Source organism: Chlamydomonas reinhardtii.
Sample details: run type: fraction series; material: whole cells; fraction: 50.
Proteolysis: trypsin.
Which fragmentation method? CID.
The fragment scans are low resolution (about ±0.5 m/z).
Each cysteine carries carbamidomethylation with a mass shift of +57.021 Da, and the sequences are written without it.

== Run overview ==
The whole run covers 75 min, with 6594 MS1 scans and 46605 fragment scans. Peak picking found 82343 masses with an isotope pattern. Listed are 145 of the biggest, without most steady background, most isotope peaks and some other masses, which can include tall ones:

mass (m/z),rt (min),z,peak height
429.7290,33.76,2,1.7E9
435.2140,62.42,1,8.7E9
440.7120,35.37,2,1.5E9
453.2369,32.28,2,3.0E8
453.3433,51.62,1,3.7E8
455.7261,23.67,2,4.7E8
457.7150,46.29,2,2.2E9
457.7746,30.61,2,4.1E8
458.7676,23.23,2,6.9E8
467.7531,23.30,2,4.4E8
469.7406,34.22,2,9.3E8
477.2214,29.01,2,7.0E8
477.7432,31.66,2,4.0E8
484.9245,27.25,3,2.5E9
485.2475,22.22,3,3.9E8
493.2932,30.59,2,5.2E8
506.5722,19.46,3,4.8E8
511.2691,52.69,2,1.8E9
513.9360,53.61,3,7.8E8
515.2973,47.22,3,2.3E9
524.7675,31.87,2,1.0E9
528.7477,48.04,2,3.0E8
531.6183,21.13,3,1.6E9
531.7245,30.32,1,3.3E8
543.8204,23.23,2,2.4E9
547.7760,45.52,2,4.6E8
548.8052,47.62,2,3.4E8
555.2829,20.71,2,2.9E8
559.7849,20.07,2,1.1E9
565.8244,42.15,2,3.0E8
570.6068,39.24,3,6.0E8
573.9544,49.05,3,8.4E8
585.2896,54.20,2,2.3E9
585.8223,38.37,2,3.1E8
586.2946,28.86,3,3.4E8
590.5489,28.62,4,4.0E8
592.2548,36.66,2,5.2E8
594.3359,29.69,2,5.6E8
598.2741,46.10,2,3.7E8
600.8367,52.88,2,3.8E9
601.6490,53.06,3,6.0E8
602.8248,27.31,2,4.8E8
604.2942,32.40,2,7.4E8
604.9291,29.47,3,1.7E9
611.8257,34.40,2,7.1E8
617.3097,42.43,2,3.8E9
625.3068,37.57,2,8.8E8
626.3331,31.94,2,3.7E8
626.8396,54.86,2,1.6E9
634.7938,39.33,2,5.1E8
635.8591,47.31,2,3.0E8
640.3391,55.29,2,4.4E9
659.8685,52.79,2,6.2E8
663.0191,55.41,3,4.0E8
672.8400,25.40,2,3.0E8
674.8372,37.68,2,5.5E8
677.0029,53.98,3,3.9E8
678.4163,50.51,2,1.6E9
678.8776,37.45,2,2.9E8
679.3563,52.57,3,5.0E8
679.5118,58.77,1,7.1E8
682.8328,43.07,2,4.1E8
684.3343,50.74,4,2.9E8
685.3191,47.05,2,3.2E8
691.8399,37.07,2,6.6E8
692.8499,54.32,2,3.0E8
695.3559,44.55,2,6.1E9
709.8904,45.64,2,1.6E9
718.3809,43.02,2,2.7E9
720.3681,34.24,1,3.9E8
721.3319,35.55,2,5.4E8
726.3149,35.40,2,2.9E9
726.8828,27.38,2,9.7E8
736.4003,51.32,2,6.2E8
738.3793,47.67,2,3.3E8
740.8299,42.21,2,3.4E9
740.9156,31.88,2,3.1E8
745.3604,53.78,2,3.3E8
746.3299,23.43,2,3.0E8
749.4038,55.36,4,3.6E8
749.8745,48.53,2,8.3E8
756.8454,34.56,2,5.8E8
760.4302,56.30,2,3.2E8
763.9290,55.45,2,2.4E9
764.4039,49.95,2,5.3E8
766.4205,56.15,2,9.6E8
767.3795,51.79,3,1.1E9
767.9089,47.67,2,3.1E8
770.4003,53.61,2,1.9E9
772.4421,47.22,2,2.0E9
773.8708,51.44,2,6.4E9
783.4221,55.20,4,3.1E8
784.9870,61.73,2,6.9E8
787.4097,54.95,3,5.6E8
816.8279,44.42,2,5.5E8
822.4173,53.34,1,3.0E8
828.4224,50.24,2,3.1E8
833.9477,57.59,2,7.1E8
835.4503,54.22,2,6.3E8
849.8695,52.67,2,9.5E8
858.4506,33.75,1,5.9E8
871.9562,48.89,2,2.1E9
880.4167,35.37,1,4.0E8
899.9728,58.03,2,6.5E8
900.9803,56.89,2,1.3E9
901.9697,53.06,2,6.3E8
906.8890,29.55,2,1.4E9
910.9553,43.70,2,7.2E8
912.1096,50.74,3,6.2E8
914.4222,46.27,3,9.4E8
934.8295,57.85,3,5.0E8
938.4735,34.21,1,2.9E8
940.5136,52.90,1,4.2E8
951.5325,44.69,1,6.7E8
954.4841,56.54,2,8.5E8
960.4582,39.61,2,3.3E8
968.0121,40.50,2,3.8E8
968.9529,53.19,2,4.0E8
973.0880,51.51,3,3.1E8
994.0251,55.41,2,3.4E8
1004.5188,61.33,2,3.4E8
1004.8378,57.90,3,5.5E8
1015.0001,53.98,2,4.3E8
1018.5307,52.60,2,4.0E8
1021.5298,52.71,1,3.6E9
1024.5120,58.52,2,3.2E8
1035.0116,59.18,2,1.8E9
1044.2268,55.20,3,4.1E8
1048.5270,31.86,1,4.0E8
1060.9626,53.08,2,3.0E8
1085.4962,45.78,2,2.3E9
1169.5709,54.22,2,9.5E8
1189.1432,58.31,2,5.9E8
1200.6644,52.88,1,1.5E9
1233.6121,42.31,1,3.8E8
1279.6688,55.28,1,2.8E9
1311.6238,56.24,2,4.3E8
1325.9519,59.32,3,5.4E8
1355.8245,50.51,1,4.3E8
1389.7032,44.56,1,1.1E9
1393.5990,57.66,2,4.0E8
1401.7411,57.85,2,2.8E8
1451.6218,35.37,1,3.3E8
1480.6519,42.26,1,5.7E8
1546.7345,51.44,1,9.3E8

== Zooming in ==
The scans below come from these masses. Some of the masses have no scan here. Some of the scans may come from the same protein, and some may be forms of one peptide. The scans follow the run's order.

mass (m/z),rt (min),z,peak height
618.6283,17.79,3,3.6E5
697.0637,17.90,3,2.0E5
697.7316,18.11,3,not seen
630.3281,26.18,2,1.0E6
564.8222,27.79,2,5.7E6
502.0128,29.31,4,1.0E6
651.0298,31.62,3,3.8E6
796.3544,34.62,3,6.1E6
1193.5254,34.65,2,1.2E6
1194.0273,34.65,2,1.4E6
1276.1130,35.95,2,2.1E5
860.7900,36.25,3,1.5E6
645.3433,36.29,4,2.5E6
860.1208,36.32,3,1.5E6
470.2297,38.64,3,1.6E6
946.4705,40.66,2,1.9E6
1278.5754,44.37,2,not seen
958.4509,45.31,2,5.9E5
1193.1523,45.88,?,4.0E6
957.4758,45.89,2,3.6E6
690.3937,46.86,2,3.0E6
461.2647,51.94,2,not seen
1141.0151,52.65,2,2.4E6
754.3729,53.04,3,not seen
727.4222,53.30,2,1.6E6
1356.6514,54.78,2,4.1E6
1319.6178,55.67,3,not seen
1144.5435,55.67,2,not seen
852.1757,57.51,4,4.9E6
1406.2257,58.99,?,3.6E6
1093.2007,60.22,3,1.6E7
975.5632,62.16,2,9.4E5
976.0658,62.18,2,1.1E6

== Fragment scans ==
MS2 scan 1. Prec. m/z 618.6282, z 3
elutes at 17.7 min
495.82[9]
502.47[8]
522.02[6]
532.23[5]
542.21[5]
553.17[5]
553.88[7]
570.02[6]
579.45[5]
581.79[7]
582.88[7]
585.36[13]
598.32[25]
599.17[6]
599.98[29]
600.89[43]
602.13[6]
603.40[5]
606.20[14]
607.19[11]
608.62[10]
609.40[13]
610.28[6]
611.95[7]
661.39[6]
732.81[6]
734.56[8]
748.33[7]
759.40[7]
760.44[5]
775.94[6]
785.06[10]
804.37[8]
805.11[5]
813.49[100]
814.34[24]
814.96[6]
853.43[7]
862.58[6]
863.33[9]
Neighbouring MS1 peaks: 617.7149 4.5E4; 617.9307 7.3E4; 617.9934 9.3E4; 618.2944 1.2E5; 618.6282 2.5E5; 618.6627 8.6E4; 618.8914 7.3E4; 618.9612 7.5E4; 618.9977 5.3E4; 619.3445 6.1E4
Candidates, best first:
#1 VKGPAGEHDVDSEVEER isolated at M+1 90%
Peaks accounted for:
| m/z | ion |
|---|---|
| 532.23 | y4 |
| 748.33 | y6 |
| 863.33 | y7 |
| 785.06 | y14++ |
| 813.49 | y15++ |
| 585.36 | y16+++ |
| 495.82 | b10++ |
| 804.37 | y15-H2O++ |

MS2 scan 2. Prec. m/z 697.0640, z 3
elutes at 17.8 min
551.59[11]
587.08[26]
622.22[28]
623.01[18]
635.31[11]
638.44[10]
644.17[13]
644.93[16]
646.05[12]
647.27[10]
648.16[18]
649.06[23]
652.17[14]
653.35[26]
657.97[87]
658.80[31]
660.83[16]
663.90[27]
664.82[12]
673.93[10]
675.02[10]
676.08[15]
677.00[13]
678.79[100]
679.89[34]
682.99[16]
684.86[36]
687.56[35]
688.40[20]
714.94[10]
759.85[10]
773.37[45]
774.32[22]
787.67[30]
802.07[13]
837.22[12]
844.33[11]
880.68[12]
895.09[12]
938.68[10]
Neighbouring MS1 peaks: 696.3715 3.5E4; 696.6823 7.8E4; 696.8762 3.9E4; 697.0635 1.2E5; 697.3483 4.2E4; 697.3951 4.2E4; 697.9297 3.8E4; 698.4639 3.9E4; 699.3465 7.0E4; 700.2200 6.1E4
Candidates, best first:
#1 SGGGASVGTKPVPAAAKPAAVAPK 90%
Peaks accounted for:
| m/z | ion |
|---|---|
| 653.35 | y7 |
| 787.67 | y17++ |
| 837.22 | y18++ |
| 880.68 | y19++ |

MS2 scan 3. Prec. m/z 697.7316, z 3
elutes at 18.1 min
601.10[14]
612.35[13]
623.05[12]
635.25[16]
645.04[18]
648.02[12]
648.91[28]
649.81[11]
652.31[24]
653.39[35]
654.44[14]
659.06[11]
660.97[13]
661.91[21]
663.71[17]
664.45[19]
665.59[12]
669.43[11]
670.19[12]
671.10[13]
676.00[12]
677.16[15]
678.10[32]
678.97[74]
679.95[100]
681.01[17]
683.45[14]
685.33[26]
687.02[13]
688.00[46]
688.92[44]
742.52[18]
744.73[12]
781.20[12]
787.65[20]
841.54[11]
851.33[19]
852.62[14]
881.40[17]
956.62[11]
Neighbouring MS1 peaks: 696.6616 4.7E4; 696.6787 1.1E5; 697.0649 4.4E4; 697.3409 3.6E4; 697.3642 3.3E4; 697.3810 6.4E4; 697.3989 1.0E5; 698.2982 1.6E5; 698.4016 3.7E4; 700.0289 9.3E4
Candidates, best first:
#1 SGGGASVGTKPVPAAAKPAAVAPK isolated at M+2 60%
Peaks accounted for:
| m/z | ion |
|---|---|
| 653.39 | y7 |
| 852.62 | y9 |
| 787.65 | y17++ |
| 654.44 | y7 M+1 |

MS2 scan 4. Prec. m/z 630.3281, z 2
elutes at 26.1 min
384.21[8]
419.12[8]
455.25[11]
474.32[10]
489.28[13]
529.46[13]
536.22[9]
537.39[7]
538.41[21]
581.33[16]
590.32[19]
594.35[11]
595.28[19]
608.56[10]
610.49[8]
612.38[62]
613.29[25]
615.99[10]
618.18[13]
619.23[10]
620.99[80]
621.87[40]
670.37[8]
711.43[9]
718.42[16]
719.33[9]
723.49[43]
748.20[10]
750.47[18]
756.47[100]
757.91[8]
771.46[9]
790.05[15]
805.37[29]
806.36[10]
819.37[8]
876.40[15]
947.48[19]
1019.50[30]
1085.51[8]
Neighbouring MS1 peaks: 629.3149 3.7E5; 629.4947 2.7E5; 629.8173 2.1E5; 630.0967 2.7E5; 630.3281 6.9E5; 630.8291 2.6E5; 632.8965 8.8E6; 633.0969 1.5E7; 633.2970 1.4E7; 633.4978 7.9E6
Candidates, best first:
#1 ALQAASQTWQR 99%
Peaks accounted for:
| m/z | ion |
|---|---|
| 489.28 | y3 |
| 590.32 | y4 |
| 718.42 | y5 |
| 805.37 | y6 |
| 876.40 | y7 |
| 947.48 | y8 |
| 474.32 | y8++ |
| 538.41 | y9++ |
| 384.21 | b4 |
| 455.25 | b5 |
| 670.37 | b7 |
| 771.46 | b8 |
| 1085.51 | b10 |
| 620.99 | parent-H2O++ |
| 719.33 | y5 M+1 |
| 806.36 | y6 M+1 |

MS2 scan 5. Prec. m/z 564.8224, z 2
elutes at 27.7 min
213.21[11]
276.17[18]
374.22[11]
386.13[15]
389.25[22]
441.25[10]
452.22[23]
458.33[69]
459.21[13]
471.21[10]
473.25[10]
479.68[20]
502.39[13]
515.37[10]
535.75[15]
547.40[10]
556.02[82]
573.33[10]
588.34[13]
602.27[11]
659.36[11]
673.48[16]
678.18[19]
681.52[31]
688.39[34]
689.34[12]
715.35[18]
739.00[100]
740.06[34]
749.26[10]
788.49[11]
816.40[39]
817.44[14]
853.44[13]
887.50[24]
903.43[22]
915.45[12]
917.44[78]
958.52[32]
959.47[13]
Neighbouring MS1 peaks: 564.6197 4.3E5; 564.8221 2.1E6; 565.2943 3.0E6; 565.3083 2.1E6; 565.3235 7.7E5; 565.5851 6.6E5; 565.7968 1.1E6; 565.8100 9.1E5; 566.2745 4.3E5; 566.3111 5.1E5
Candidates, best first:
#1 VAAAQDALITR 99%
Peaks accounted for:
| m/z | ion |
|---|---|
| 276.17 | y2 |
| 389.25 | y3 |
| 502.39 | y4 |
| 573.33 | y5 |
| 688.39 | y6 |
| 816.40 | y7 |
| 887.50 | y8 |
| 958.52 | y9 |
| 479.68 | y9++ |
| 515.37 | y10++ |
| 441.25 | b5 |
| 853.44 | b9 |
| 556.02 | parent-H2O++ |
| 689.34 | y6 M+1 |
| 817.44 | y7 M+1 |
| 959.47 | y9 M+1 |

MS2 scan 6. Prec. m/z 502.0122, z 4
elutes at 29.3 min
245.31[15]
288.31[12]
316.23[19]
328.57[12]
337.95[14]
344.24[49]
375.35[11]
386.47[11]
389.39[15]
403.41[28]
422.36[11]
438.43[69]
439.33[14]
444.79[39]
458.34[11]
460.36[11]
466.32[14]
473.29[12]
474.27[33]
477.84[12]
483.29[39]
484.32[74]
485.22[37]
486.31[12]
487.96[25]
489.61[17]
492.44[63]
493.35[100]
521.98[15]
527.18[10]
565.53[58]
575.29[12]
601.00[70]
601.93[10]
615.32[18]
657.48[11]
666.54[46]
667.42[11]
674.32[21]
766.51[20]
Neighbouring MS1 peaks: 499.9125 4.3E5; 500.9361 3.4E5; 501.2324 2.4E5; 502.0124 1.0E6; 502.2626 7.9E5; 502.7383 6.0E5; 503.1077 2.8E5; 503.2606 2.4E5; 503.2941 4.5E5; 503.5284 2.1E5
Candidates, best first:
#1 HHQATVMASLKDPDVSIR 99%
Peaks accounted for:
| m/z | ion |
|---|---|
| 375.35 | y3 |
| 521.98 | y9++ |
| 565.53 | y10++ |
| 601.00 | y11++ |
| 666.54 | y12++ |
| 444.79 | y12+++ |
| 477.84 | y13+++ |
| 575.29 | b5 |
| 674.32 | b6 |
| 337.95 | b6++ |
| 288.31 | y2 or b5++ |
| 403.41 | b7++ or b3 |
| 473.29 | b9-H2O++ or b13+++ |
| 474.27 | y4 or b4 |
| 766.51 | b14++ or y14++ |

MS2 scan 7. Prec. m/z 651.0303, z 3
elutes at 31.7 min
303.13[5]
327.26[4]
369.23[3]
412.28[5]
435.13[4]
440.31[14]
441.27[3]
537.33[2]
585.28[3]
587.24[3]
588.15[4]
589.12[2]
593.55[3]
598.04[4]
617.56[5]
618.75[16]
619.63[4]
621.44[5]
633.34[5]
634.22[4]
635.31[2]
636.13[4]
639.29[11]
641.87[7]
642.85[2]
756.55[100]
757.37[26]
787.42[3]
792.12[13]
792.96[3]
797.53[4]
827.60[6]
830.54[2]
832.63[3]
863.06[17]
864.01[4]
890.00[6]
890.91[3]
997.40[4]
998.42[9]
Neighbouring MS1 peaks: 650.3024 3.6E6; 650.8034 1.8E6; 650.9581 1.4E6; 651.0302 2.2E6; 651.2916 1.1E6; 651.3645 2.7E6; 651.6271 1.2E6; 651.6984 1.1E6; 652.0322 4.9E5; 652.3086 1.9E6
Candidates, best first:
#1 LLAAAPPPPAAAATAAGHSPAK 90%
Peaks accounted for:
| m/z | ion |
|---|---|
| 756.55 | y17++ |
| 792.12 | y18++ |
| 827.60 | y19++ |
| 863.06 | y20++ |
| 369.23 | b4 |
| 440.31 | b5 |
| 537.33 | b6 |
| 441.27 | b5 M+1 |

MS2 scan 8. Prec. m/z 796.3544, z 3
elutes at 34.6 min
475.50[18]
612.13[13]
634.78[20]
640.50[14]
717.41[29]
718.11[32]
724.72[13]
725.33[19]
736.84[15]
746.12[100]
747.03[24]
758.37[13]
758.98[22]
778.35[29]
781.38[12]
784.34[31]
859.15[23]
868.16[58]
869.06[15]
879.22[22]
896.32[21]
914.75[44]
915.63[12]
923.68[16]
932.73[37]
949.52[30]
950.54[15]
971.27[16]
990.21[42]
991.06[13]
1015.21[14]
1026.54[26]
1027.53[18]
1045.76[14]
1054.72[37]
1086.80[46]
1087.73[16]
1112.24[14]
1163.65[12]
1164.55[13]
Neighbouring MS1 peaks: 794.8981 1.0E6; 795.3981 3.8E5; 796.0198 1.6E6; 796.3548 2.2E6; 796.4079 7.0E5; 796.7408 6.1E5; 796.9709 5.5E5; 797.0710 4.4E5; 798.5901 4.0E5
Candidates, best first:
#1 YDEDEEDGPGGTATPHEGLQLR isolated at M+1 99%
Peaks accounted for:
| m/z | ion |
|---|---|
| 949.52 | y8 |
| 475.50 | y8++ |
| 612.13 | y11++ |
| 640.50 | y12++ |
| 717.41 | y14++ |
| 746.12 | y15++ |
| 868.16 | y17++ |
| 932.73 | y18++ |
| 990.21 | y19++ |
| 1054.72 | y20++ |
| 1112.24 | y21++ |
| 781.38 | b6 |
| 896.32 | b7 |
| 1164.55 | b11 |
| 758.98 | b15-H2O++ |
| 950.54 | y8 M+1 |

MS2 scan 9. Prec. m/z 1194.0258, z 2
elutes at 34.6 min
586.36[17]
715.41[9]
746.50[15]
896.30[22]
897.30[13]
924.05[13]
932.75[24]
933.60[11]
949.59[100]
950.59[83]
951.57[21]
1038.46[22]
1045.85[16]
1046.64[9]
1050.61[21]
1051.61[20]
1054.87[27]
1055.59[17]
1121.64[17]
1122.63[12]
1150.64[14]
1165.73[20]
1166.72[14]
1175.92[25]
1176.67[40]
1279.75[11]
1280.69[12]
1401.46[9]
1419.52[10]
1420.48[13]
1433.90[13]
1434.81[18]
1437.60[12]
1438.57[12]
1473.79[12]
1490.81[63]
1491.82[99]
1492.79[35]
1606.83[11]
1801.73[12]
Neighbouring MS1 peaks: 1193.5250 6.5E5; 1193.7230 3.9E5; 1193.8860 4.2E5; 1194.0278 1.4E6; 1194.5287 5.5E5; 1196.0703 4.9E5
Candidates, best first:
#1 YDEDEEDGPGGTATPHEGLQLR isolated at M+1 90%
Peaks accounted for:
| m/z | ion |
|---|---|
| 586.36 | y5 |
| 715.41 | y6 |
| 949.59 | y8 |
| 1050.61 | y9 |
| 1121.64 | y10 |
| 1279.75 | y12 |
| 1433.90 | y14 |
| 1490.81 | y15 |
| 932.75 | y18++ |
| 896.30 | b7 |
| 1437.60 | b14 |
| 1473.79 | y15-NH3 |
| 1419.52 | b14-H2O |
| 897.30 | b7 M+1 |
| 1122.63 | y10 M+1 |
| 1438.57 | b14 M+1 |

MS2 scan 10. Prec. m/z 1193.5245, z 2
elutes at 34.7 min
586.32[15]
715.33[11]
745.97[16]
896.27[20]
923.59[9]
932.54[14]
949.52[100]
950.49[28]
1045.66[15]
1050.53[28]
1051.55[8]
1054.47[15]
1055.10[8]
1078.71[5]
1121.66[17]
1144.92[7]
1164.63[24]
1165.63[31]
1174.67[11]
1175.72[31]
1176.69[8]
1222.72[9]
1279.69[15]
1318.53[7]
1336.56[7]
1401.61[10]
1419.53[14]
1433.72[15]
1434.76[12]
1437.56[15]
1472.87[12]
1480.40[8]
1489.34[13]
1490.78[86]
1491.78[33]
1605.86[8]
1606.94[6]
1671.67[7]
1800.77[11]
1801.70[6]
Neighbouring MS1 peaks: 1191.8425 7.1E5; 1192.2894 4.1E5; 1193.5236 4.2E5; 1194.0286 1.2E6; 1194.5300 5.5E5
Candidates, best first:
#1 YDEDEEDGPGGTATPHEGLQLR 99%
Peaks accounted for:
| m/z | ion |
|---|---|
| 586.32 | y5 |
| 715.33 | y6 |
| 949.52 | y8 |
| 1050.53 | y9 |
| 1121.66 | y10 |
| 1222.72 | y11 |
| 1279.69 | y12 |
| 1433.72 | y14 |
| 1490.78 | y15 |
| 745.97 | y15++ |
| 1605.86 | y16 |
| 1054.47 | y20++ |
| 896.27 | b7 |
| 1336.56 | b13 |
| 1437.56 | b14 |
| 1671.67 | b16 |
| 1800.77 | b17 |
| 923.59 | y18-H2O++ |
| 1045.66 | y20-H2O++ |
| 1318.53 | b13-H2O |
| 1419.53 | b14-H2O |
| 932.54 | y8-NH3 or y18++ |
| 950.49 | y8 M+1 |
| 1051.55 | y9 M+1 |
| 1434.76 | y14 M+1 |
| 1491.78 | y15 M+1 |
| 1606.94 | y16 M+1 |
| 1801.70 | b17 M+1 |

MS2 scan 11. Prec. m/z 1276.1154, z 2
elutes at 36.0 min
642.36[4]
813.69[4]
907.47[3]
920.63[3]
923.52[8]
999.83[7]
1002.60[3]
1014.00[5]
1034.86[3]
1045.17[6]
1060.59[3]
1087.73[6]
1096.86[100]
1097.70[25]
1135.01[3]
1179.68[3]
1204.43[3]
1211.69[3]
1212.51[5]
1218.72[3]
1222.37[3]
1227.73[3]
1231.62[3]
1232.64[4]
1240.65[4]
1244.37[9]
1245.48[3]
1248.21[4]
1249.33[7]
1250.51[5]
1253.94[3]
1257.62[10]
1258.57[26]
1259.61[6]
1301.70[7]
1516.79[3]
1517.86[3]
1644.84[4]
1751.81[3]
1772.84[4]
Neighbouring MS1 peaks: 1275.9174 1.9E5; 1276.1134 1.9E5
Candidates, best first:
#1 SGSGAPPPGAGAGAGSAGPSPYGTPQIER 90%
Peaks accounted for:
| m/z | ion |
|---|---|
| 642.36 | y5 |
| 1060.59 | y9 |
| 1244.37 | y11 |
| 1301.70 | y12 |
| 1516.79 | y15 |
| 1644.84 | y17 |
| 1772.84 | y19 |
| 1096.86 | y24++ |
| 907.47 | b12 |
| 1179.68 | b16 |
| 1751.81 | b22 |
| 1227.73 | y11-NH3 |
| 1245.48 | y11 M+1 |
| 1517.86 | y15 M+1 |

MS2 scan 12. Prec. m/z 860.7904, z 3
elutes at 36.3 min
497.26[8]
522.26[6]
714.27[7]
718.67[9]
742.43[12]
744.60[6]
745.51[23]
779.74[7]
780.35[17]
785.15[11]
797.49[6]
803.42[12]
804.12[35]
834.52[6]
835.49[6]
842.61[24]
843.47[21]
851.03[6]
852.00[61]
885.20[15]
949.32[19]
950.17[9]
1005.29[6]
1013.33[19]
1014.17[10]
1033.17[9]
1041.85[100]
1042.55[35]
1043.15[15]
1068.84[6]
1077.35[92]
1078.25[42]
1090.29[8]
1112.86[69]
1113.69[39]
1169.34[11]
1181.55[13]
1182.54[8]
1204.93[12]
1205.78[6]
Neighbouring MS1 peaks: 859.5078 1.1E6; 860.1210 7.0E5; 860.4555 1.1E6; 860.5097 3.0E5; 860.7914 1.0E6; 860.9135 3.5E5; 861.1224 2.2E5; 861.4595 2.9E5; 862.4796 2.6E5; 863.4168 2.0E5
Candidates, best first:
#1 AVALAAGQQTVAAAAGHRPPVSDTYR isolated at M+2 90%
Peaks accounted for:
| m/z | ion |
|---|---|
| 785.15 | y15++ |
| 834.52 | y16++ |
| 885.20 | y17++ |
| 949.32 | y18++ |
| 1041.85 | y20++ |
| 1077.35 | y21++ |
| 718.67 | y21+++ |
| 1112.86 | y22++ |
| 1169.34 | y23++ |
| 779.74 | y23+++ |
| 1204.93 | y24++ |
| 497.26 | b6 |
| 1013.33 | b22++ or y19++ |

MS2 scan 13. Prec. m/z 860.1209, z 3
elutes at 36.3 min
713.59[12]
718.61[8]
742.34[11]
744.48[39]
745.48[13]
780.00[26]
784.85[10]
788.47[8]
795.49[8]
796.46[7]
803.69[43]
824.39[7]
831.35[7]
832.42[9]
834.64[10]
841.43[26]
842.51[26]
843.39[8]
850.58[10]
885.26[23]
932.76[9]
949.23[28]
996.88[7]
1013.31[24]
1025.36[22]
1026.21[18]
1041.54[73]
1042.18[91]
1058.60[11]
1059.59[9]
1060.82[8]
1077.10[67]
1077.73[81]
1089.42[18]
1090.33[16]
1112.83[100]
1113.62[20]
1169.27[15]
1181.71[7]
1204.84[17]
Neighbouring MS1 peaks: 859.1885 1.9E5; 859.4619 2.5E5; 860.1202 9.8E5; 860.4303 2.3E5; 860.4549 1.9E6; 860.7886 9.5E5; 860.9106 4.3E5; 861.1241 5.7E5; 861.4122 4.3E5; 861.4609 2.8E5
Candidates, best first:
#1 AVALAAGQQTVAAAAGHRPPVSDTYR 90%
Peaks accounted for:
| m/z | ion |
|---|---|
| 784.85 | y15++ |
| 834.64 | y16++ |
| 885.26 | y17++ |
| 949.23 | y18++ |
| 1041.54 | y20++ |
| 1077.10 | y21++ |
| 718.61 | y21+++ |
| 1112.83 | y22++ |
| 1169.27 | y23++ |
| 780.00 | y23+++ |
| 1204.84 | y24++ |
| 803.69 | y24+++ |
| 1013.31 | y19++ or b22++ |

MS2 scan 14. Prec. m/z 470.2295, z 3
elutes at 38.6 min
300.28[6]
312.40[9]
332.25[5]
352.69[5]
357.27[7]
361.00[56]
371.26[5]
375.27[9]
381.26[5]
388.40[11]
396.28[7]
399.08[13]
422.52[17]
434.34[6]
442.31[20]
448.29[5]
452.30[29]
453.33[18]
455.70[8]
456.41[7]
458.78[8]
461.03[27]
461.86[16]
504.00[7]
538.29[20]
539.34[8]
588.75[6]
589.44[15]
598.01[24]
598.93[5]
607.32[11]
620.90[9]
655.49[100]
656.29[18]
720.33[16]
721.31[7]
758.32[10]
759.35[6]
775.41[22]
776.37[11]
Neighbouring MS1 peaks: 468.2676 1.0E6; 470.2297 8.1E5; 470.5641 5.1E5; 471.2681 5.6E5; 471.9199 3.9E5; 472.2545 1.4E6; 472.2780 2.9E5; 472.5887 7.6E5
Candidates, best first:
#1 VDEHGLGYYLDK 90%
Peaks accounted for:
| m/z | ion |
|---|---|
| 375.27 | y3 |
| 758.32 | y6 |
| 598.01 | y10++ |
| 399.08 | y10+++ |
| 655.49 | y11++ |
| 357.27 | y3-H2O |
| 538.29 | y4 or b5 |
| 759.35 | y6 M+1 |

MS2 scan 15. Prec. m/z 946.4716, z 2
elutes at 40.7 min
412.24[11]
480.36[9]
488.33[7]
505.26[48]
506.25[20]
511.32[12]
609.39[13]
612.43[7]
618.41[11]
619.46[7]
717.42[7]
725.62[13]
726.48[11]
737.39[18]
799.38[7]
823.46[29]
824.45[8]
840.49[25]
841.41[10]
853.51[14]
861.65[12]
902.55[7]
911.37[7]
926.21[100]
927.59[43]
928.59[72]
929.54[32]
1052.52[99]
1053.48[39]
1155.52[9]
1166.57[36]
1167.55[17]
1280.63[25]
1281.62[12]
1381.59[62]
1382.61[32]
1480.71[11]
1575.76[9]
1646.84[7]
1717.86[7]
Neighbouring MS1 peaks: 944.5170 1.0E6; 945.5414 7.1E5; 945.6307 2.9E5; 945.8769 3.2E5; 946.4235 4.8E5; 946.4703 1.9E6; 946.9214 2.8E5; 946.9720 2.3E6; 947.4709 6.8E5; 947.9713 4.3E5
Candidates, best first:
#1 AVQLVTNNPSMQEYAAR 99%
Peaks accounted for:
| m/z | ion |
|---|---|
| 480.36 | y4 |
| 609.39 | y5 |
| 737.39 | y6 |
| 1052.52 | y9 |
| 1166.57 | y10 |
| 1280.63 | y11 |
| 1381.59 | y12 |
| 1480.71 | y13 |
| 861.65 | y15++ |
| 911.37 | y16++ |
| 412.24 | b4 |
| 511.32 | b5 |
| 612.43 | b6 |
| 726.48 | b7 |
| 840.49 | b8 |
| 1155.52 | b11 |
| 1575.76 | b14 |
| 1646.84 | b15 |
| 1717.86 | b16 |
| 823.46 | b8-NH3 |
| 824.45 | b8-NH3 M+1 |
| 841.41 | b8 M+1 |
| 1053.48 | y9 M+1 |
| 1167.55 | y10 M+1 |
| 1281.62 | y11 M+1 |
| 1382.61 | y12 M+1 |

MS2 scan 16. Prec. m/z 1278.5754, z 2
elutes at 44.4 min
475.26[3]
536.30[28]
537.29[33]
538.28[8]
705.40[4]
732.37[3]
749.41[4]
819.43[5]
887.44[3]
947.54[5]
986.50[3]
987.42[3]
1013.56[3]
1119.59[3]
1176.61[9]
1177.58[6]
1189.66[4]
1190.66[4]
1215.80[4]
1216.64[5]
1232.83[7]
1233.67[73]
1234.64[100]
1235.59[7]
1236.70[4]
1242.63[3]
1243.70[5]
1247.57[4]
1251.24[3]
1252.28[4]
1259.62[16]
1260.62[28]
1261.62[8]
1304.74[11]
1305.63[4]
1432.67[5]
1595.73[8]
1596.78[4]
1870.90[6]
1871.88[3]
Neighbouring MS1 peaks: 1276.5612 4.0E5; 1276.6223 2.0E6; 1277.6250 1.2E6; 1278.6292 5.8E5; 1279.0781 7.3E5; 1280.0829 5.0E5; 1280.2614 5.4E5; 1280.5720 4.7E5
Candidates, best first:
#1 LDNDDIGSMYQGAGGDGAGGPPAPPAR 90%
Peaks accounted for:
| m/z | ion |
|---|---|
| 705.40 | y7 |
| 819.43 | y9 |
| 947.54 | y11 |
| 1119.59 | y13 |
| 1176.61 | y14 |
| 1247.57 | y15 |
| 1304.74 | y16 |
| 1432.67 | y17 |
| 1595.73 | y18 |
| 1870.90 | y21 |
| 1234.64 | b11-H2O |
| 1177.58 | y14 M+1 |
| 1305.63 | y16 M+1 |
| 1596.78 | y18 M+1 |
| 1871.88 | y21 M+1 |

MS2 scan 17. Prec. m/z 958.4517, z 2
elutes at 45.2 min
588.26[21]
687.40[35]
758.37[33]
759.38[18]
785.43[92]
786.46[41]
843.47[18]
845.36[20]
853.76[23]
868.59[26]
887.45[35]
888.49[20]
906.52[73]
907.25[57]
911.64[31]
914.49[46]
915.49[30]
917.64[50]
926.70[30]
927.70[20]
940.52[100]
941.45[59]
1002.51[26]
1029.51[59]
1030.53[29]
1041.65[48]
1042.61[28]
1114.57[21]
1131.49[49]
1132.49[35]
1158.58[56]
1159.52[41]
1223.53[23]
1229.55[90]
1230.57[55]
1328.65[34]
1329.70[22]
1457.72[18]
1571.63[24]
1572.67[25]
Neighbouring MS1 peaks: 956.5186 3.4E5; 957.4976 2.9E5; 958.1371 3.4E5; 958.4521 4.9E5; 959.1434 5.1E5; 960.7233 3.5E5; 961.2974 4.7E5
Candidates, best first:
#1 MVEVEVAEDEPEDVAVR 99%
Peaks accounted for:
| m/z | ion |
|---|---|
| 785.43 | y7 |
| 914.49 | y8 |
| 1029.51 | y9 |
| 1158.58 | y10 |
| 1229.55 | y11 |
| 1328.65 | y12 |
| 1457.72 | y13 |
| 843.47 | y15++ |
| 588.26 | b5 |
| 687.40 | b6 |
| 758.37 | b7 |
| 887.45 | b8 |
| 1002.51 | b9 |
| 1131.49 | b10 |
| 1571.63 | b14 |
| 759.38 | b7 M+1 |
| 786.46 | y7 M+1 |
| 888.49 | b8 M+1 |
| 915.49 | y8 M+1 |
| 1030.53 | y9 M+1 |
| 1132.49 | b10 M+1 |
| 1159.52 | y10 M+1 |
| 1230.57 | y11 M+1 |
| 1329.70 | y12 M+1 |
| 1572.67 | b14 M+1 |

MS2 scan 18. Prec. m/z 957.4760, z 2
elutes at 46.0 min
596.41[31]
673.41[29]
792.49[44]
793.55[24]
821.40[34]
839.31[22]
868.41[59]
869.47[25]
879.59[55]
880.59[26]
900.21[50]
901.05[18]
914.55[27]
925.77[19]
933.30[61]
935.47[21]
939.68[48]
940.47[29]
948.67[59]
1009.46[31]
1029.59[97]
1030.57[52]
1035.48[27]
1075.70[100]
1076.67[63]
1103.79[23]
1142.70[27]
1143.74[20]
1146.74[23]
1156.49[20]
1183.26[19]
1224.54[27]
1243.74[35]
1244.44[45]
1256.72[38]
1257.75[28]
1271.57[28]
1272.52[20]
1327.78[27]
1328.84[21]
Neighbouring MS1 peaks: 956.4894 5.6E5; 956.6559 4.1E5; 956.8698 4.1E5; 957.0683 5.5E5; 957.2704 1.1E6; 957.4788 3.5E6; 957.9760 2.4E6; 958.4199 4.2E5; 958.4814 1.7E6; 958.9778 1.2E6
Candidates, best first:
#1 QAEEEANIDQIQVLDAK 90%
Peaks accounted for:
| m/z | ion |
|---|---|
| 673.41 | y6 |
| 914.55 | y8 |
| 1029.59 | y9 |
| 1142.70 | y10 |
| 1256.72 | y11 |
| 1327.78 | y12 |
| 868.41 | b8-NH3 |
| 1224.54 | b11-NH3 |
| 948.67 | parent-H2O++ |
| 869.47 | b8-NH3 M+1 |
| 1030.57 | y9 M+1 |
| 1143.74 | y10 M+1 |
| 1257.75 | y11 M+1 |
| 1328.84 | y12 M+1 |

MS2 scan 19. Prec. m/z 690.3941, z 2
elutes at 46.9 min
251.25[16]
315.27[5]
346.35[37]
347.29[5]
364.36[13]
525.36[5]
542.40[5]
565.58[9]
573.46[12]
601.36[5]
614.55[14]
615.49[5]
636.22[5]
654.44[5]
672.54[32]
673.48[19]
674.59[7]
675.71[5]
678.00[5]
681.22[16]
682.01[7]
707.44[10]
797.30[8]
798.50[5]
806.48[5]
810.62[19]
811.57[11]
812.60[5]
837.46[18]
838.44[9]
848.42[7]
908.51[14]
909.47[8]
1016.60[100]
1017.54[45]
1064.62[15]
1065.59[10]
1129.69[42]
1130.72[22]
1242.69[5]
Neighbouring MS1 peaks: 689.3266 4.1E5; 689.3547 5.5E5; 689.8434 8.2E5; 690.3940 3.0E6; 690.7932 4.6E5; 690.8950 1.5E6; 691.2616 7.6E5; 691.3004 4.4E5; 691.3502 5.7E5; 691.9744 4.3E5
Candidates, best first:
#1 HLLPLVGQFAER 90%
Peaks accounted for:
| m/z | ion |
|---|---|
| 707.44 | y6 |
| 806.48 | y7 |
| 1016.60 | y9 |
| 1129.69 | y10 |
| 565.58 | y10++ |
| 1242.69 | y11 |
| 251.25 | b2 |
| 364.36 | b3 |
| 346.35 | b3-H2O |
| 681.22 | parent-H2O++ |
| 1017.54 | y9 M+1 |
| 1130.72 | y10 M+1 |

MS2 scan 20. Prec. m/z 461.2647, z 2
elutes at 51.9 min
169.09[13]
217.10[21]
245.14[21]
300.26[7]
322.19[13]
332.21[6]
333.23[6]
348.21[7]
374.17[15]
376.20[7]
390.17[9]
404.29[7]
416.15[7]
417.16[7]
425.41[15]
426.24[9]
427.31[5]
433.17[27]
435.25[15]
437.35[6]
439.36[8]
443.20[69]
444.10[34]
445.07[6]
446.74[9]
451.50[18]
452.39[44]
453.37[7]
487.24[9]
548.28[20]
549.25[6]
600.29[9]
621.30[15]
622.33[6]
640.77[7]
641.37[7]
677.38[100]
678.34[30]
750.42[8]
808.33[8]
Candidates, best first:
#1 LMELLFR 99%
Peaks accounted for:
| m/z | ion |
|---|---|
| 322.19 | y2 |
| 435.25 | y3 |
| 548.28 | y4 |
| 677.38 | y5 |
| 808.33 | y6 |
| 245.14 | b2 |
| 374.17 | b3 |
| 487.24 | b4 |
| 600.29 | b5 |
| 217.10 | a2 |
| 452.39 | parent-H2O++ |
| 549.25 | y4 M+1 |
| 678.34 | y5 M+1 |

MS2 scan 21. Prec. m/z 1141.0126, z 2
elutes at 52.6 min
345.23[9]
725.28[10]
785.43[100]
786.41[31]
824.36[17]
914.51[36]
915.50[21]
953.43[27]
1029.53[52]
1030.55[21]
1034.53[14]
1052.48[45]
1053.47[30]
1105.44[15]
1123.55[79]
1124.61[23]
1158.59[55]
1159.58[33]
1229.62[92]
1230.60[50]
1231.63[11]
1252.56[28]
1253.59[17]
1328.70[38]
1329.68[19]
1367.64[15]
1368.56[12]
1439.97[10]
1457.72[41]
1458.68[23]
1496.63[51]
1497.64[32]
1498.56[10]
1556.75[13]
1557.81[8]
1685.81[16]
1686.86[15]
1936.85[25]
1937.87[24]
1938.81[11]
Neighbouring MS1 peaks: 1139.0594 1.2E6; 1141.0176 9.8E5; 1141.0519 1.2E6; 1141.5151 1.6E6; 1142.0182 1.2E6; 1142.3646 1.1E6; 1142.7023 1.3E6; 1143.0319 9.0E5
Against scan 17, this peptide measures about 365.12 Da heavier. Recurring here: scan 17's y7, y8, y9, y10, y11, y12 and y13. Shifted by that mass: that scan's b5 to 953.43 (b8 here), b6 to 1052.48 (b9 here), b7 to 1123.55 (b10 here), b8 to 1252.56 (b11 here), b9 to 1367.64 (b12 here).
Candidates, best first:
#1 DSYMVEVEVAEDEPEDVAVR 99%
Peaks accounted for:
| m/z | ion |
|---|---|
| 345.23 | y3 |
| 785.43 | y7 |
| 914.51 | y8 |
| 1029.53 | y9 |
| 1158.59 | y10 |
| 1229.62 | y11 |
| 1328.70 | y12 |
| 1457.72 | y13 |
| 1556.75 | y14 |
| 1685.81 | y15 |
| 725.28 | b6 |
| 824.36 | b7 |
| 953.43 | b8 |
| 1052.48 | b9 |
| 1123.55 | b10 |
| 1252.56 | b11 |
| 1367.64 | b12 |
| 1496.63 | b13 |
| 1936.85 | b17 |
| 1034.53 | b9-H2O |
| 1105.44 | b10-H2O |
| 786.41 | y7 M+1 |
| 915.50 | y8 M+1 |
| 1030.55 | y9 M+1 |
| 1053.47 | b9 M+1 |
| 1124.61 | b10 M+1 |
| 1159.58 | y10 M+1 |
| 1230.60 | y11 M+1 |
| 1253.59 | b11 M+1 |
| 1329.68 | y12 M+1 |
| 1368.56 | b12 M+1 |
| 1458.68 | y13 M+1 |
| 1497.64 | b13 M+1 |
| 1557.81 | y14 M+1 |
| 1686.86 | y15 M+1 |
| 1937.87 | b17 M+1 |

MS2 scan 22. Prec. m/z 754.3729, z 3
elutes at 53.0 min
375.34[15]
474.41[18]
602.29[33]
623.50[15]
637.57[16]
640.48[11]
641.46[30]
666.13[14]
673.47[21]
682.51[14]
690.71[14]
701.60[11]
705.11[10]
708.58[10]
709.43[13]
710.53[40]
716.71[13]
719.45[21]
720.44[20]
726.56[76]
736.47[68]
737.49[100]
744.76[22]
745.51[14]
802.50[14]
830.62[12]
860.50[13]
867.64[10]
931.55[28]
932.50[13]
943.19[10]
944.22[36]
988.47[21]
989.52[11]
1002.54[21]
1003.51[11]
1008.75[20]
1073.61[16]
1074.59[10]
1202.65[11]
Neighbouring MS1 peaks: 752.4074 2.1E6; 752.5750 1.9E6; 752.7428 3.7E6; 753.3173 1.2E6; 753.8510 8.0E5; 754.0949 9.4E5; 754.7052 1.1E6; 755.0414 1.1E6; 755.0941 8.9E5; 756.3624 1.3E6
Candidates, best first:
#1 AAAYLEQLAAAEAGEEAQVEAR 99%
Peaks accounted for:
| m/z | ion |
|---|---|
| 375.34 | y3 |
| 474.41 | y4 |
| 673.47 | y6 |
| 802.50 | y7 |
| 988.47 | y9 |
| 701.60 | y14++ |
| 943.19 | y18++ |
| 860.50 | b8 |
| 1002.54 | b10 |
| 1073.61 | b11 |
| 1202.65 | b12 |
| 637.57 | b13++ |
| 830.62 | b17++ |
| 944.22 | b19++ |
| 1008.75 | b20++ |
| 719.45 | a7 |
| 602.29 | y5 or b12++ |
| 666.13 | y13++ or b14++ |
| 931.55 | y8 or b9 |
| 989.52 | y9 M+1 |
| 1003.51 | b10 M+1 |
| 1074.59 | b11 M+1 |

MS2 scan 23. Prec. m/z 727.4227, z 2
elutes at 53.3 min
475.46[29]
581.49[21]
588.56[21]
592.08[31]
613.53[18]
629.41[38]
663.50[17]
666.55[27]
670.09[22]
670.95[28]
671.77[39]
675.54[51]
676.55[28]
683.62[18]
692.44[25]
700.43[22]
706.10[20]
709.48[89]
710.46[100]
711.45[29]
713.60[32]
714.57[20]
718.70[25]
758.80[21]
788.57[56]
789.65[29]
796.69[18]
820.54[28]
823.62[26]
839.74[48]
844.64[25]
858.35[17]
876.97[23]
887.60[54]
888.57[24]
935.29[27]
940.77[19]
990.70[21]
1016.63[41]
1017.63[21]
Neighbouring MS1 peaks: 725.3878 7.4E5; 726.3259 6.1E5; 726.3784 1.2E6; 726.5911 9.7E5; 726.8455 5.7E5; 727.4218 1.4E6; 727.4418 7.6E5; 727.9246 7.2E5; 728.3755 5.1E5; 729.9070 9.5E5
Candidates, best first:
#1 LPNLEVLSLSVNR 99%
Peaks accounted for:
| m/z | ion |
|---|---|
| 475.46 | y4 |
| 588.56 | y5 |
| 675.54 | y6 |
| 788.57 | y7 |
| 887.60 | y8 |
| 1016.63 | y9 |
| 670.95 | y12++ |
| 666.55 | b6 |
| 718.70 | parent-H2O++ |
| 676.55 | y6 M+1 |
| 789.65 | y7 M+1 |
| 888.57 | y8 M+1 |
| 1017.63 | y9 M+1 |

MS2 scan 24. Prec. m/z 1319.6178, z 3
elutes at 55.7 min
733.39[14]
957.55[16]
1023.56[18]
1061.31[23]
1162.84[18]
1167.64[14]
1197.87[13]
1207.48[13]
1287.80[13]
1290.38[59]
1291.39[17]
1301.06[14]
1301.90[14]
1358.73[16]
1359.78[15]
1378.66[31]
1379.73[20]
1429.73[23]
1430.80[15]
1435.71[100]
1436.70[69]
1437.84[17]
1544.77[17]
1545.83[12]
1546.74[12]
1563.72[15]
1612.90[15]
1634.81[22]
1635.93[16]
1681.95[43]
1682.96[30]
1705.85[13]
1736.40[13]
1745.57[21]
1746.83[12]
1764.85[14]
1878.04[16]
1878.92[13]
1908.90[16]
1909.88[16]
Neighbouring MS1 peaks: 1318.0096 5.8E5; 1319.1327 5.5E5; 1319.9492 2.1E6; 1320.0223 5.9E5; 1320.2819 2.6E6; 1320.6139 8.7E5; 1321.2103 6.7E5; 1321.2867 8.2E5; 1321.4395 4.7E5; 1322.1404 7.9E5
Candidates, best first:
#1 ALGPEPPASPEQLAADGYLDAGMAAQGPNGSGDYEAALER 90%
Peaks accounted for:
| m/z | ion |
|---|---|
| 1023.56 | y9 |
| 1167.64 | y11 |
| 1378.66 | y13 |
| 1435.71 | y14 |
| 1563.72 | y15 |
| 1634.81 | y16 |
| 1705.85 | y17 |
| 1207.48 | y24++ |
| 1612.90 | y32++ |
| 1745.57 | y35++ |
| 733.39 | b8 |
| 1287.80 | b13 |
| 1358.73 | b14 |
| 1429.73 | b15 |
| 1544.77 | b16 |
| 1764.85 | b18 |
| 1061.31 | b22++ |
| 1197.87 | b25++ |
| 1290.38 | b27++ |
| 1736.40 | y35-H2O++ |
| 1746.83 | b18-H2O |
| 1878.04 | b19 or y38-H2O++ |
| 1359.78 | b14 M+1 |
| 1379.73 | y13 M+1 |
| 1430.80 | b15 M+1 |
| 1436.70 | y14 M+1 |
| 1545.83 | b16 M+1 |
| 1635.93 | y16 M+1 |

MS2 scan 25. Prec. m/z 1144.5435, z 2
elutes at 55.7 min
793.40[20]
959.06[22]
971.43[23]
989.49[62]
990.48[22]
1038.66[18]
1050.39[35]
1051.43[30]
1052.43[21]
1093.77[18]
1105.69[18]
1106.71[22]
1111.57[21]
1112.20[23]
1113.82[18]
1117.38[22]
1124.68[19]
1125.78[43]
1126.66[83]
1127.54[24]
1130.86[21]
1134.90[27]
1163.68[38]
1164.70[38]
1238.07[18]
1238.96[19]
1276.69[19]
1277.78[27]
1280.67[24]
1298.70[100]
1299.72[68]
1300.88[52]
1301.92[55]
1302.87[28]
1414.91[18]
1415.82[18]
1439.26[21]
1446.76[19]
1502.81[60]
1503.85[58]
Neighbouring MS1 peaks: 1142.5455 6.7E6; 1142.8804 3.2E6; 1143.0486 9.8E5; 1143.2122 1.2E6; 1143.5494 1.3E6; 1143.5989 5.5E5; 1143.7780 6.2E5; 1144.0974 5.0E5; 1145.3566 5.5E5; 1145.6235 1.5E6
Candidates, best first:
#1 Q(+0.98)VGYMACSLLLQENDEFLR isolated at M+1 25%
#2 QVGYMACSLLLQ(+0.98)ENDEFLR isolated at M+1 20%
#3 QVGYMACSLLLQEN(+0.98)DEFLR isolated at M+1 15%
Peaks accounted for (top candidate):
| m/z | ion |
|---|---|
| 793.40 | y6 |
| 1050.39 | y8 |
| 1163.68 | y9 |
| 1276.69 | y10 |
| 1124.68 | b10 |
| 1134.90 | parent-H2O++ |

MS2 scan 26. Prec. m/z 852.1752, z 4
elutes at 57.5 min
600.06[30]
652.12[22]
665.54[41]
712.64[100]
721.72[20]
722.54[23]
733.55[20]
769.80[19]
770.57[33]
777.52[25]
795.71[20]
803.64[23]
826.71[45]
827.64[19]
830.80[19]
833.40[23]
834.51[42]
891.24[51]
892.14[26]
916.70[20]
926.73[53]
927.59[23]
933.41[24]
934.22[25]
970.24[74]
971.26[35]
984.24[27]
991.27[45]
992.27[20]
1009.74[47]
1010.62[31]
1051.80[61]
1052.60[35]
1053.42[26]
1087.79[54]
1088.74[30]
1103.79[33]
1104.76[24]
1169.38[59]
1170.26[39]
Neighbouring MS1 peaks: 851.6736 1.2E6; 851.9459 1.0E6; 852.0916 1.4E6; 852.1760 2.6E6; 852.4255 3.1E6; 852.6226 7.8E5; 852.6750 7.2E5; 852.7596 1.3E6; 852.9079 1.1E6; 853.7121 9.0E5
Candidates, best first:
#1 KAGIVDPTYDELYSAELDPKPFEDFFQLR isolated at M+2 90%
Peaks accounted for:
| m/z | ion |
|---|---|
| 769.80 | y12++ |
| 891.24 | y14++ |
| 926.73 | y15++ |
| 970.24 | y16++ |
| 1051.80 | y17++ |
| 652.12 | b12++ |
| 733.55 | b13++ |
| 933.41 | b17++ |
| 991.27 | b18++ |
| 1103.79 | b20++ |
| 803.64 | b15-H2O++ |

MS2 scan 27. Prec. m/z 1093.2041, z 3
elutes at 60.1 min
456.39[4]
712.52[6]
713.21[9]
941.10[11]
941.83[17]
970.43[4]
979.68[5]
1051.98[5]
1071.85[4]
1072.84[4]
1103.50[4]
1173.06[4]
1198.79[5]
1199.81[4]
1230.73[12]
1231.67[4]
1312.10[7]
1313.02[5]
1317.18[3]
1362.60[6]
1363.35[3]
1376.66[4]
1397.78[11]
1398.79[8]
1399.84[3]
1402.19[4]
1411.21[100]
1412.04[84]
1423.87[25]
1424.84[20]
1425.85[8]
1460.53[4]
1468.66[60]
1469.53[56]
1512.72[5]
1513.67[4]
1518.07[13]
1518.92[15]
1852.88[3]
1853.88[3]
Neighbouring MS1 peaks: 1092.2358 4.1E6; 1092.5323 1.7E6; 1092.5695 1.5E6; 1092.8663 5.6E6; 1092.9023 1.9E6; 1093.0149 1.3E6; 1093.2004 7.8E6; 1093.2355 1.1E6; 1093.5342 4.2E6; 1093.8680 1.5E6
Candidates, best first:
#1 AGIVDPTYDELYSAELDPKPFEDFFQ(+0.98)LR isolated at M+1 90%
Peaks accounted for:
| m/z | ion |
|---|---|
| 970.43 | y16++ |
| 1051.98 | y17++ |
| 1173.06 | y19++ |
| 1230.73 | y20++ |
| 1312.10 | y21++ |
| 1362.60 | y22++ |
| 1411.21 | y23++ |
| 941.10 | y23+++ |
| 1468.66 | y24++ |
| 979.68 | y24+++ |
| 1518.07 | y25++ |
| 456.39 | b5 |
| 1402.19 | y23-H2O++ |
| 713.21 | y11++ or b13++ |

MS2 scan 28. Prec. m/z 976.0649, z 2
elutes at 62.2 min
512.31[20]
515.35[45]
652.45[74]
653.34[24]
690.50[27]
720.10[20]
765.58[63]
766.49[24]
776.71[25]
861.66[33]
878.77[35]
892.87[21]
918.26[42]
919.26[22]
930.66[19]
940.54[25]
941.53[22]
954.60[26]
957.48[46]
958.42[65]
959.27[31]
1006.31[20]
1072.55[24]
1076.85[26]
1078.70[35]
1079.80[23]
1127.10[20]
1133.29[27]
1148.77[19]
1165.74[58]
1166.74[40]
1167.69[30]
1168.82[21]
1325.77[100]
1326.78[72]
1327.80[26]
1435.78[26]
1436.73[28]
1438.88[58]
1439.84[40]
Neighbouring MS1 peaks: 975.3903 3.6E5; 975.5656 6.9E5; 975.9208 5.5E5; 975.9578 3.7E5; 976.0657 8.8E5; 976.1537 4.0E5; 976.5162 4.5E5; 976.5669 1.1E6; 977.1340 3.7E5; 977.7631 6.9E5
Candidates, best first:
#1 DLGLLLCSVTLLHGLVAR isolated at M+1 99%
Peaks accounted for:
| m/z | ion |
|---|---|
| 515.35 | y5 |
| 652.45 | y6 |
| 765.58 | y7 |
| 878.77 | y8 |
| 1078.70 | y10 |
| 1165.74 | y11 |
| 1325.77 | y12 |
| 1438.88 | y13 |
| 720.10 | y13++ |
| 776.71 | y14++ |
| 861.66 | y16++ |
| 918.26 | y17++ |
| 512.31 | b5 |
| 1072.55 | b10 |
| 1435.78 | b13 |
| 1148.77 | y11-NH3 |
| 653.34 | y6 M+1 |
| 766.49 | y7 M+1 |
| 1079.80 | y10 M+1 |
| 1166.74 | y11 M+1 |
| 1326.78 | y12 M+1 |
| 1436.73 | b13 M+1 |
| 1439.84 | y13 M+1 |

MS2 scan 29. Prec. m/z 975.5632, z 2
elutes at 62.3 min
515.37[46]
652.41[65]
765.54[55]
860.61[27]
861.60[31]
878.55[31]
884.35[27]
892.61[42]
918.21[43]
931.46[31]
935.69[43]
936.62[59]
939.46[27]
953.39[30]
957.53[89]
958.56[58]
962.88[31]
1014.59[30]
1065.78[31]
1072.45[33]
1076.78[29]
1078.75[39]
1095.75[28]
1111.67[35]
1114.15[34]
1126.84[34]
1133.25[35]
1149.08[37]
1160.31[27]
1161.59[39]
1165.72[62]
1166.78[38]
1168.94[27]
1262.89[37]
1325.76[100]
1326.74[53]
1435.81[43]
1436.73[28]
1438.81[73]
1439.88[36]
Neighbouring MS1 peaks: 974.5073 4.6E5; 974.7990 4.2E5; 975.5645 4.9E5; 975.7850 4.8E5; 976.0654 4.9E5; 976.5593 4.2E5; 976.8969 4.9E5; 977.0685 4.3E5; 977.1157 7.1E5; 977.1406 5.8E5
Candidates, best first:
#1 DLGLLLCSVTLLHGLVAR 99%
Peaks accounted for:
| m/z | ion |
|---|---|
| 515.37 | y5 |
| 652.41 | y6 |
| 765.54 | y7 |
| 878.55 | y8 |
| 1078.75 | y10 |
| 1165.72 | y11 |
| 1325.76 | y12 |
| 1438.81 | y13 |
| 861.60 | y16++ |
| 918.21 | y17++ |
| 1072.45 | b10 |
| 1435.81 | b13 |
| 860.61 | y8-H2O |
| 1166.78 | y11 M+1 |
| 1326.74 | y12 M+1 |
| 1436.73 | b13 M+1 |
| 1439.88 | y13 M+1 |

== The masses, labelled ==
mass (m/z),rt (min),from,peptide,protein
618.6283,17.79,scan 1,VKGPAGEHDVDSEVEER isolated at M+1,Beta-catenin-like protein 1 N-terminal domain-containing protein (A0A2K3E1E8)
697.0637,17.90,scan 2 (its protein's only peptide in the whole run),SGGGASVGTKPVPAAAKPAAVAPK,SET domain-containing protein (A0A2K3DLG2) (rests on one peptide)
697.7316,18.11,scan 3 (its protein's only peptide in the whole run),SGGGASVGTKPVPAAAKPAAVAPK isolated at M+2 (uncertain),"SET domain-containing protein (A0A2K3DLG2), if the peptide is right (rests on one peptide)"
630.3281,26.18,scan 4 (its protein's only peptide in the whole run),ALQAASQTWQR,Uncharacterized protein (A0A2K3DR24) (rests on one peptide)
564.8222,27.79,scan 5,VAAAQDALITR,PPM-type phosphatase domain-containing protein (A0A2K3DZC7)
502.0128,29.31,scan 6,HHQATVMASLKDPDVSIR,Clathrin adaptor alpha/beta/gamma-adaptin appendage Ig-like subdomain domain-containing protein (A0A2K3D282)
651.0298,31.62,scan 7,LLAAAPPPPAAAATAAGHSPAK,PPM-type phosphatase domain-containing protein (A0A2K3DZC7)
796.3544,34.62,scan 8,YDEDEEDGPGGTATPHEGLQLR isolated at M+1,PPM-type phosphatase domain-containing protein (A0A2K3DZC7)
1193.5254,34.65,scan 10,YDEDEEDGPGGTATPHEGLQLR,PPM-type phosphatase domain-containing protein (A0A2K3DZC7)
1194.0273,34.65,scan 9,YDEDEEDGPGGTATPHEGLQLR isolated at M+1,PPM-type phosphatase domain-containing protein (A0A2K3DZC7)
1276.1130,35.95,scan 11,SGSGAPPPGAGAGAGSAGPSPYGTPQIER,Flagellar associated protein (A0A2K3CYA1)
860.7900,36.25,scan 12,AVALAAGQQTVAAAAGHRPPVSDTYR isolated at M+2,PPM-type phosphatase domain-containing protein (A0A2K3DZC7)
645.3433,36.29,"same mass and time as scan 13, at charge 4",AVALAAGQQTVAAAAGHRPPVSDTYR,PPM-type phosphatase domain-containing protein (A0A2K3DZC7)
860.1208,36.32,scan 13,AVALAAGQQTVAAAAGHRPPVSDTYR,PPM-type phosphatase domain-containing protein (A0A2K3DZC7)
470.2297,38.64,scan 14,VDEHGLGYYLDK,Beta-catenin-like protein 1 N-terminal domain-containing protein (A0A2K3E1E8)
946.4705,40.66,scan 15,AVQLVTNNPSMQEYAAR,Clathrin adaptor alpha/beta/gamma-adaptin appendage Ig-like subdomain domain-containing protein (A0A2K3D282)
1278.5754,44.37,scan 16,LDNDDIGSMYQGAGGDGAGGPPAPPAR,Flagellar associated protein (A0A2K3CYA1)
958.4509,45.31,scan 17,MVEVEVAEDEPEDVAVR,Uncharacterized protein (A8HPN4)
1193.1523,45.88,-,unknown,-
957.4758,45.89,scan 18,QAEEEANIDQIQVLDAK,Beta-catenin-like protein 1 N-terminal domain-containing protein (A0A2K3E1E8)
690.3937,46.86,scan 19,HLLPLVGQFAER,PPM-type phosphatase domain-containing protein (A0A2K3DZC7)
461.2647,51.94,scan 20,LMELLFR,Beta-catenin-like protein 1 N-terminal domain-containing protein (A0A2K3E1E8)
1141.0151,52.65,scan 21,DSYMVEVEVAEDEPEDVAVR,Uncharacterized protein (A8HPN4)
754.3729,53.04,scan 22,AAAYLEQLAAAEAGEEAQVEAR,PPM-type phosphatase domain-containing protein (A0A2K3DZC7)
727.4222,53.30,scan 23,LPNLEVLSLSVNR,Flagellar associated protein (A0A2K3CYA1)
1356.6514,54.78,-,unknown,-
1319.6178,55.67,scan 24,ALGPEPPASPEQLAADGYLDAGMAAQGPNGSGDYEAALER,PPM-type phosphatase domain-containing protein (A0A2K3DZC7)
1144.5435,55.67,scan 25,Q(+0.98)VGYMACSLLLQENDEFLR isolated at M+1 (only a guess),"Clathrin adaptor alpha/beta/gamma-adaptin appendage Ig-like subdomain domain-containing protein (A0A2K3D282), if the peptide is right"
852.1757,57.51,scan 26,KAGIVDPTYDELYSAELDPKPFEDFFQLR isolated at M+2,Uncharacterized protein (A8HPN4)
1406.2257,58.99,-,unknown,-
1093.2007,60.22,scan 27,AGIVDPTYDELYSAELDPKPFEDFFQ(+0.98)LR isolated at M+1,Uncharacterized protein (A8HPN4)
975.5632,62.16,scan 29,DLGLLLCSVTLLHGLVAR,Clathrin adaptor alpha/beta/gamma-adaptin appendage Ig-like subdomain domain-containing protein (A0A2K3D282)
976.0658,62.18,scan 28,DLGLLLCSVTLLHGLVAR isolated at M+1,Clathrin adaptor alpha/beta/gamma-adaptin appendage Ig-like subdomain domain-containing protein (A0A2K3D282)

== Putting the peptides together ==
- Scans 1, 14, 18 and 20: 4 peptides of Beta-catenin-like protein 1 N-terminal domain-containing protein (CHLRE_02g093300v5, A0A2K3E1E8). These scans cover residues 44-55, 92-108, 419-435 and 475-481 of its 762 residues.
- Scans 5, 7, 8, 9, 10, 12, 13, 19, 22 and 24: 7 peptides of PPM-type phosphatase domain-containing protein (CHLRE_03g201400v5, A0A2K3DZC7). These scans cover residues 84-105, 409-460, 463-473, 559-580, 734-755 and 758-783 of its 1237 residues.
- Scans 6, 15, 28 and 29: 3 peptides of Clathrin adaptor alpha/beta/gamma-adaptin appendage Ig-like subdomain domain-containing protein (CHLRE_12g488850v5, A0A2K3D282). These scans cover residues 201-218, 387-404 and 483-499 of its 1162 residues. Scan 25 may belong here too.
- Scans 11, 16 and 23: 3 peptides of Flagellar associated protein (CHLRE_14g625550v5, A0A2K3CYA1). These scans cover residues 40-52 and 120-175 of its 246 residues.
- Scans 17, 21, 26 and 27: 4 peptides of Uncharacterized protein (CHLRE_01g017300v5, A8HPN4). These scans cover residues 35-54 and 94-122 of its 184 residues.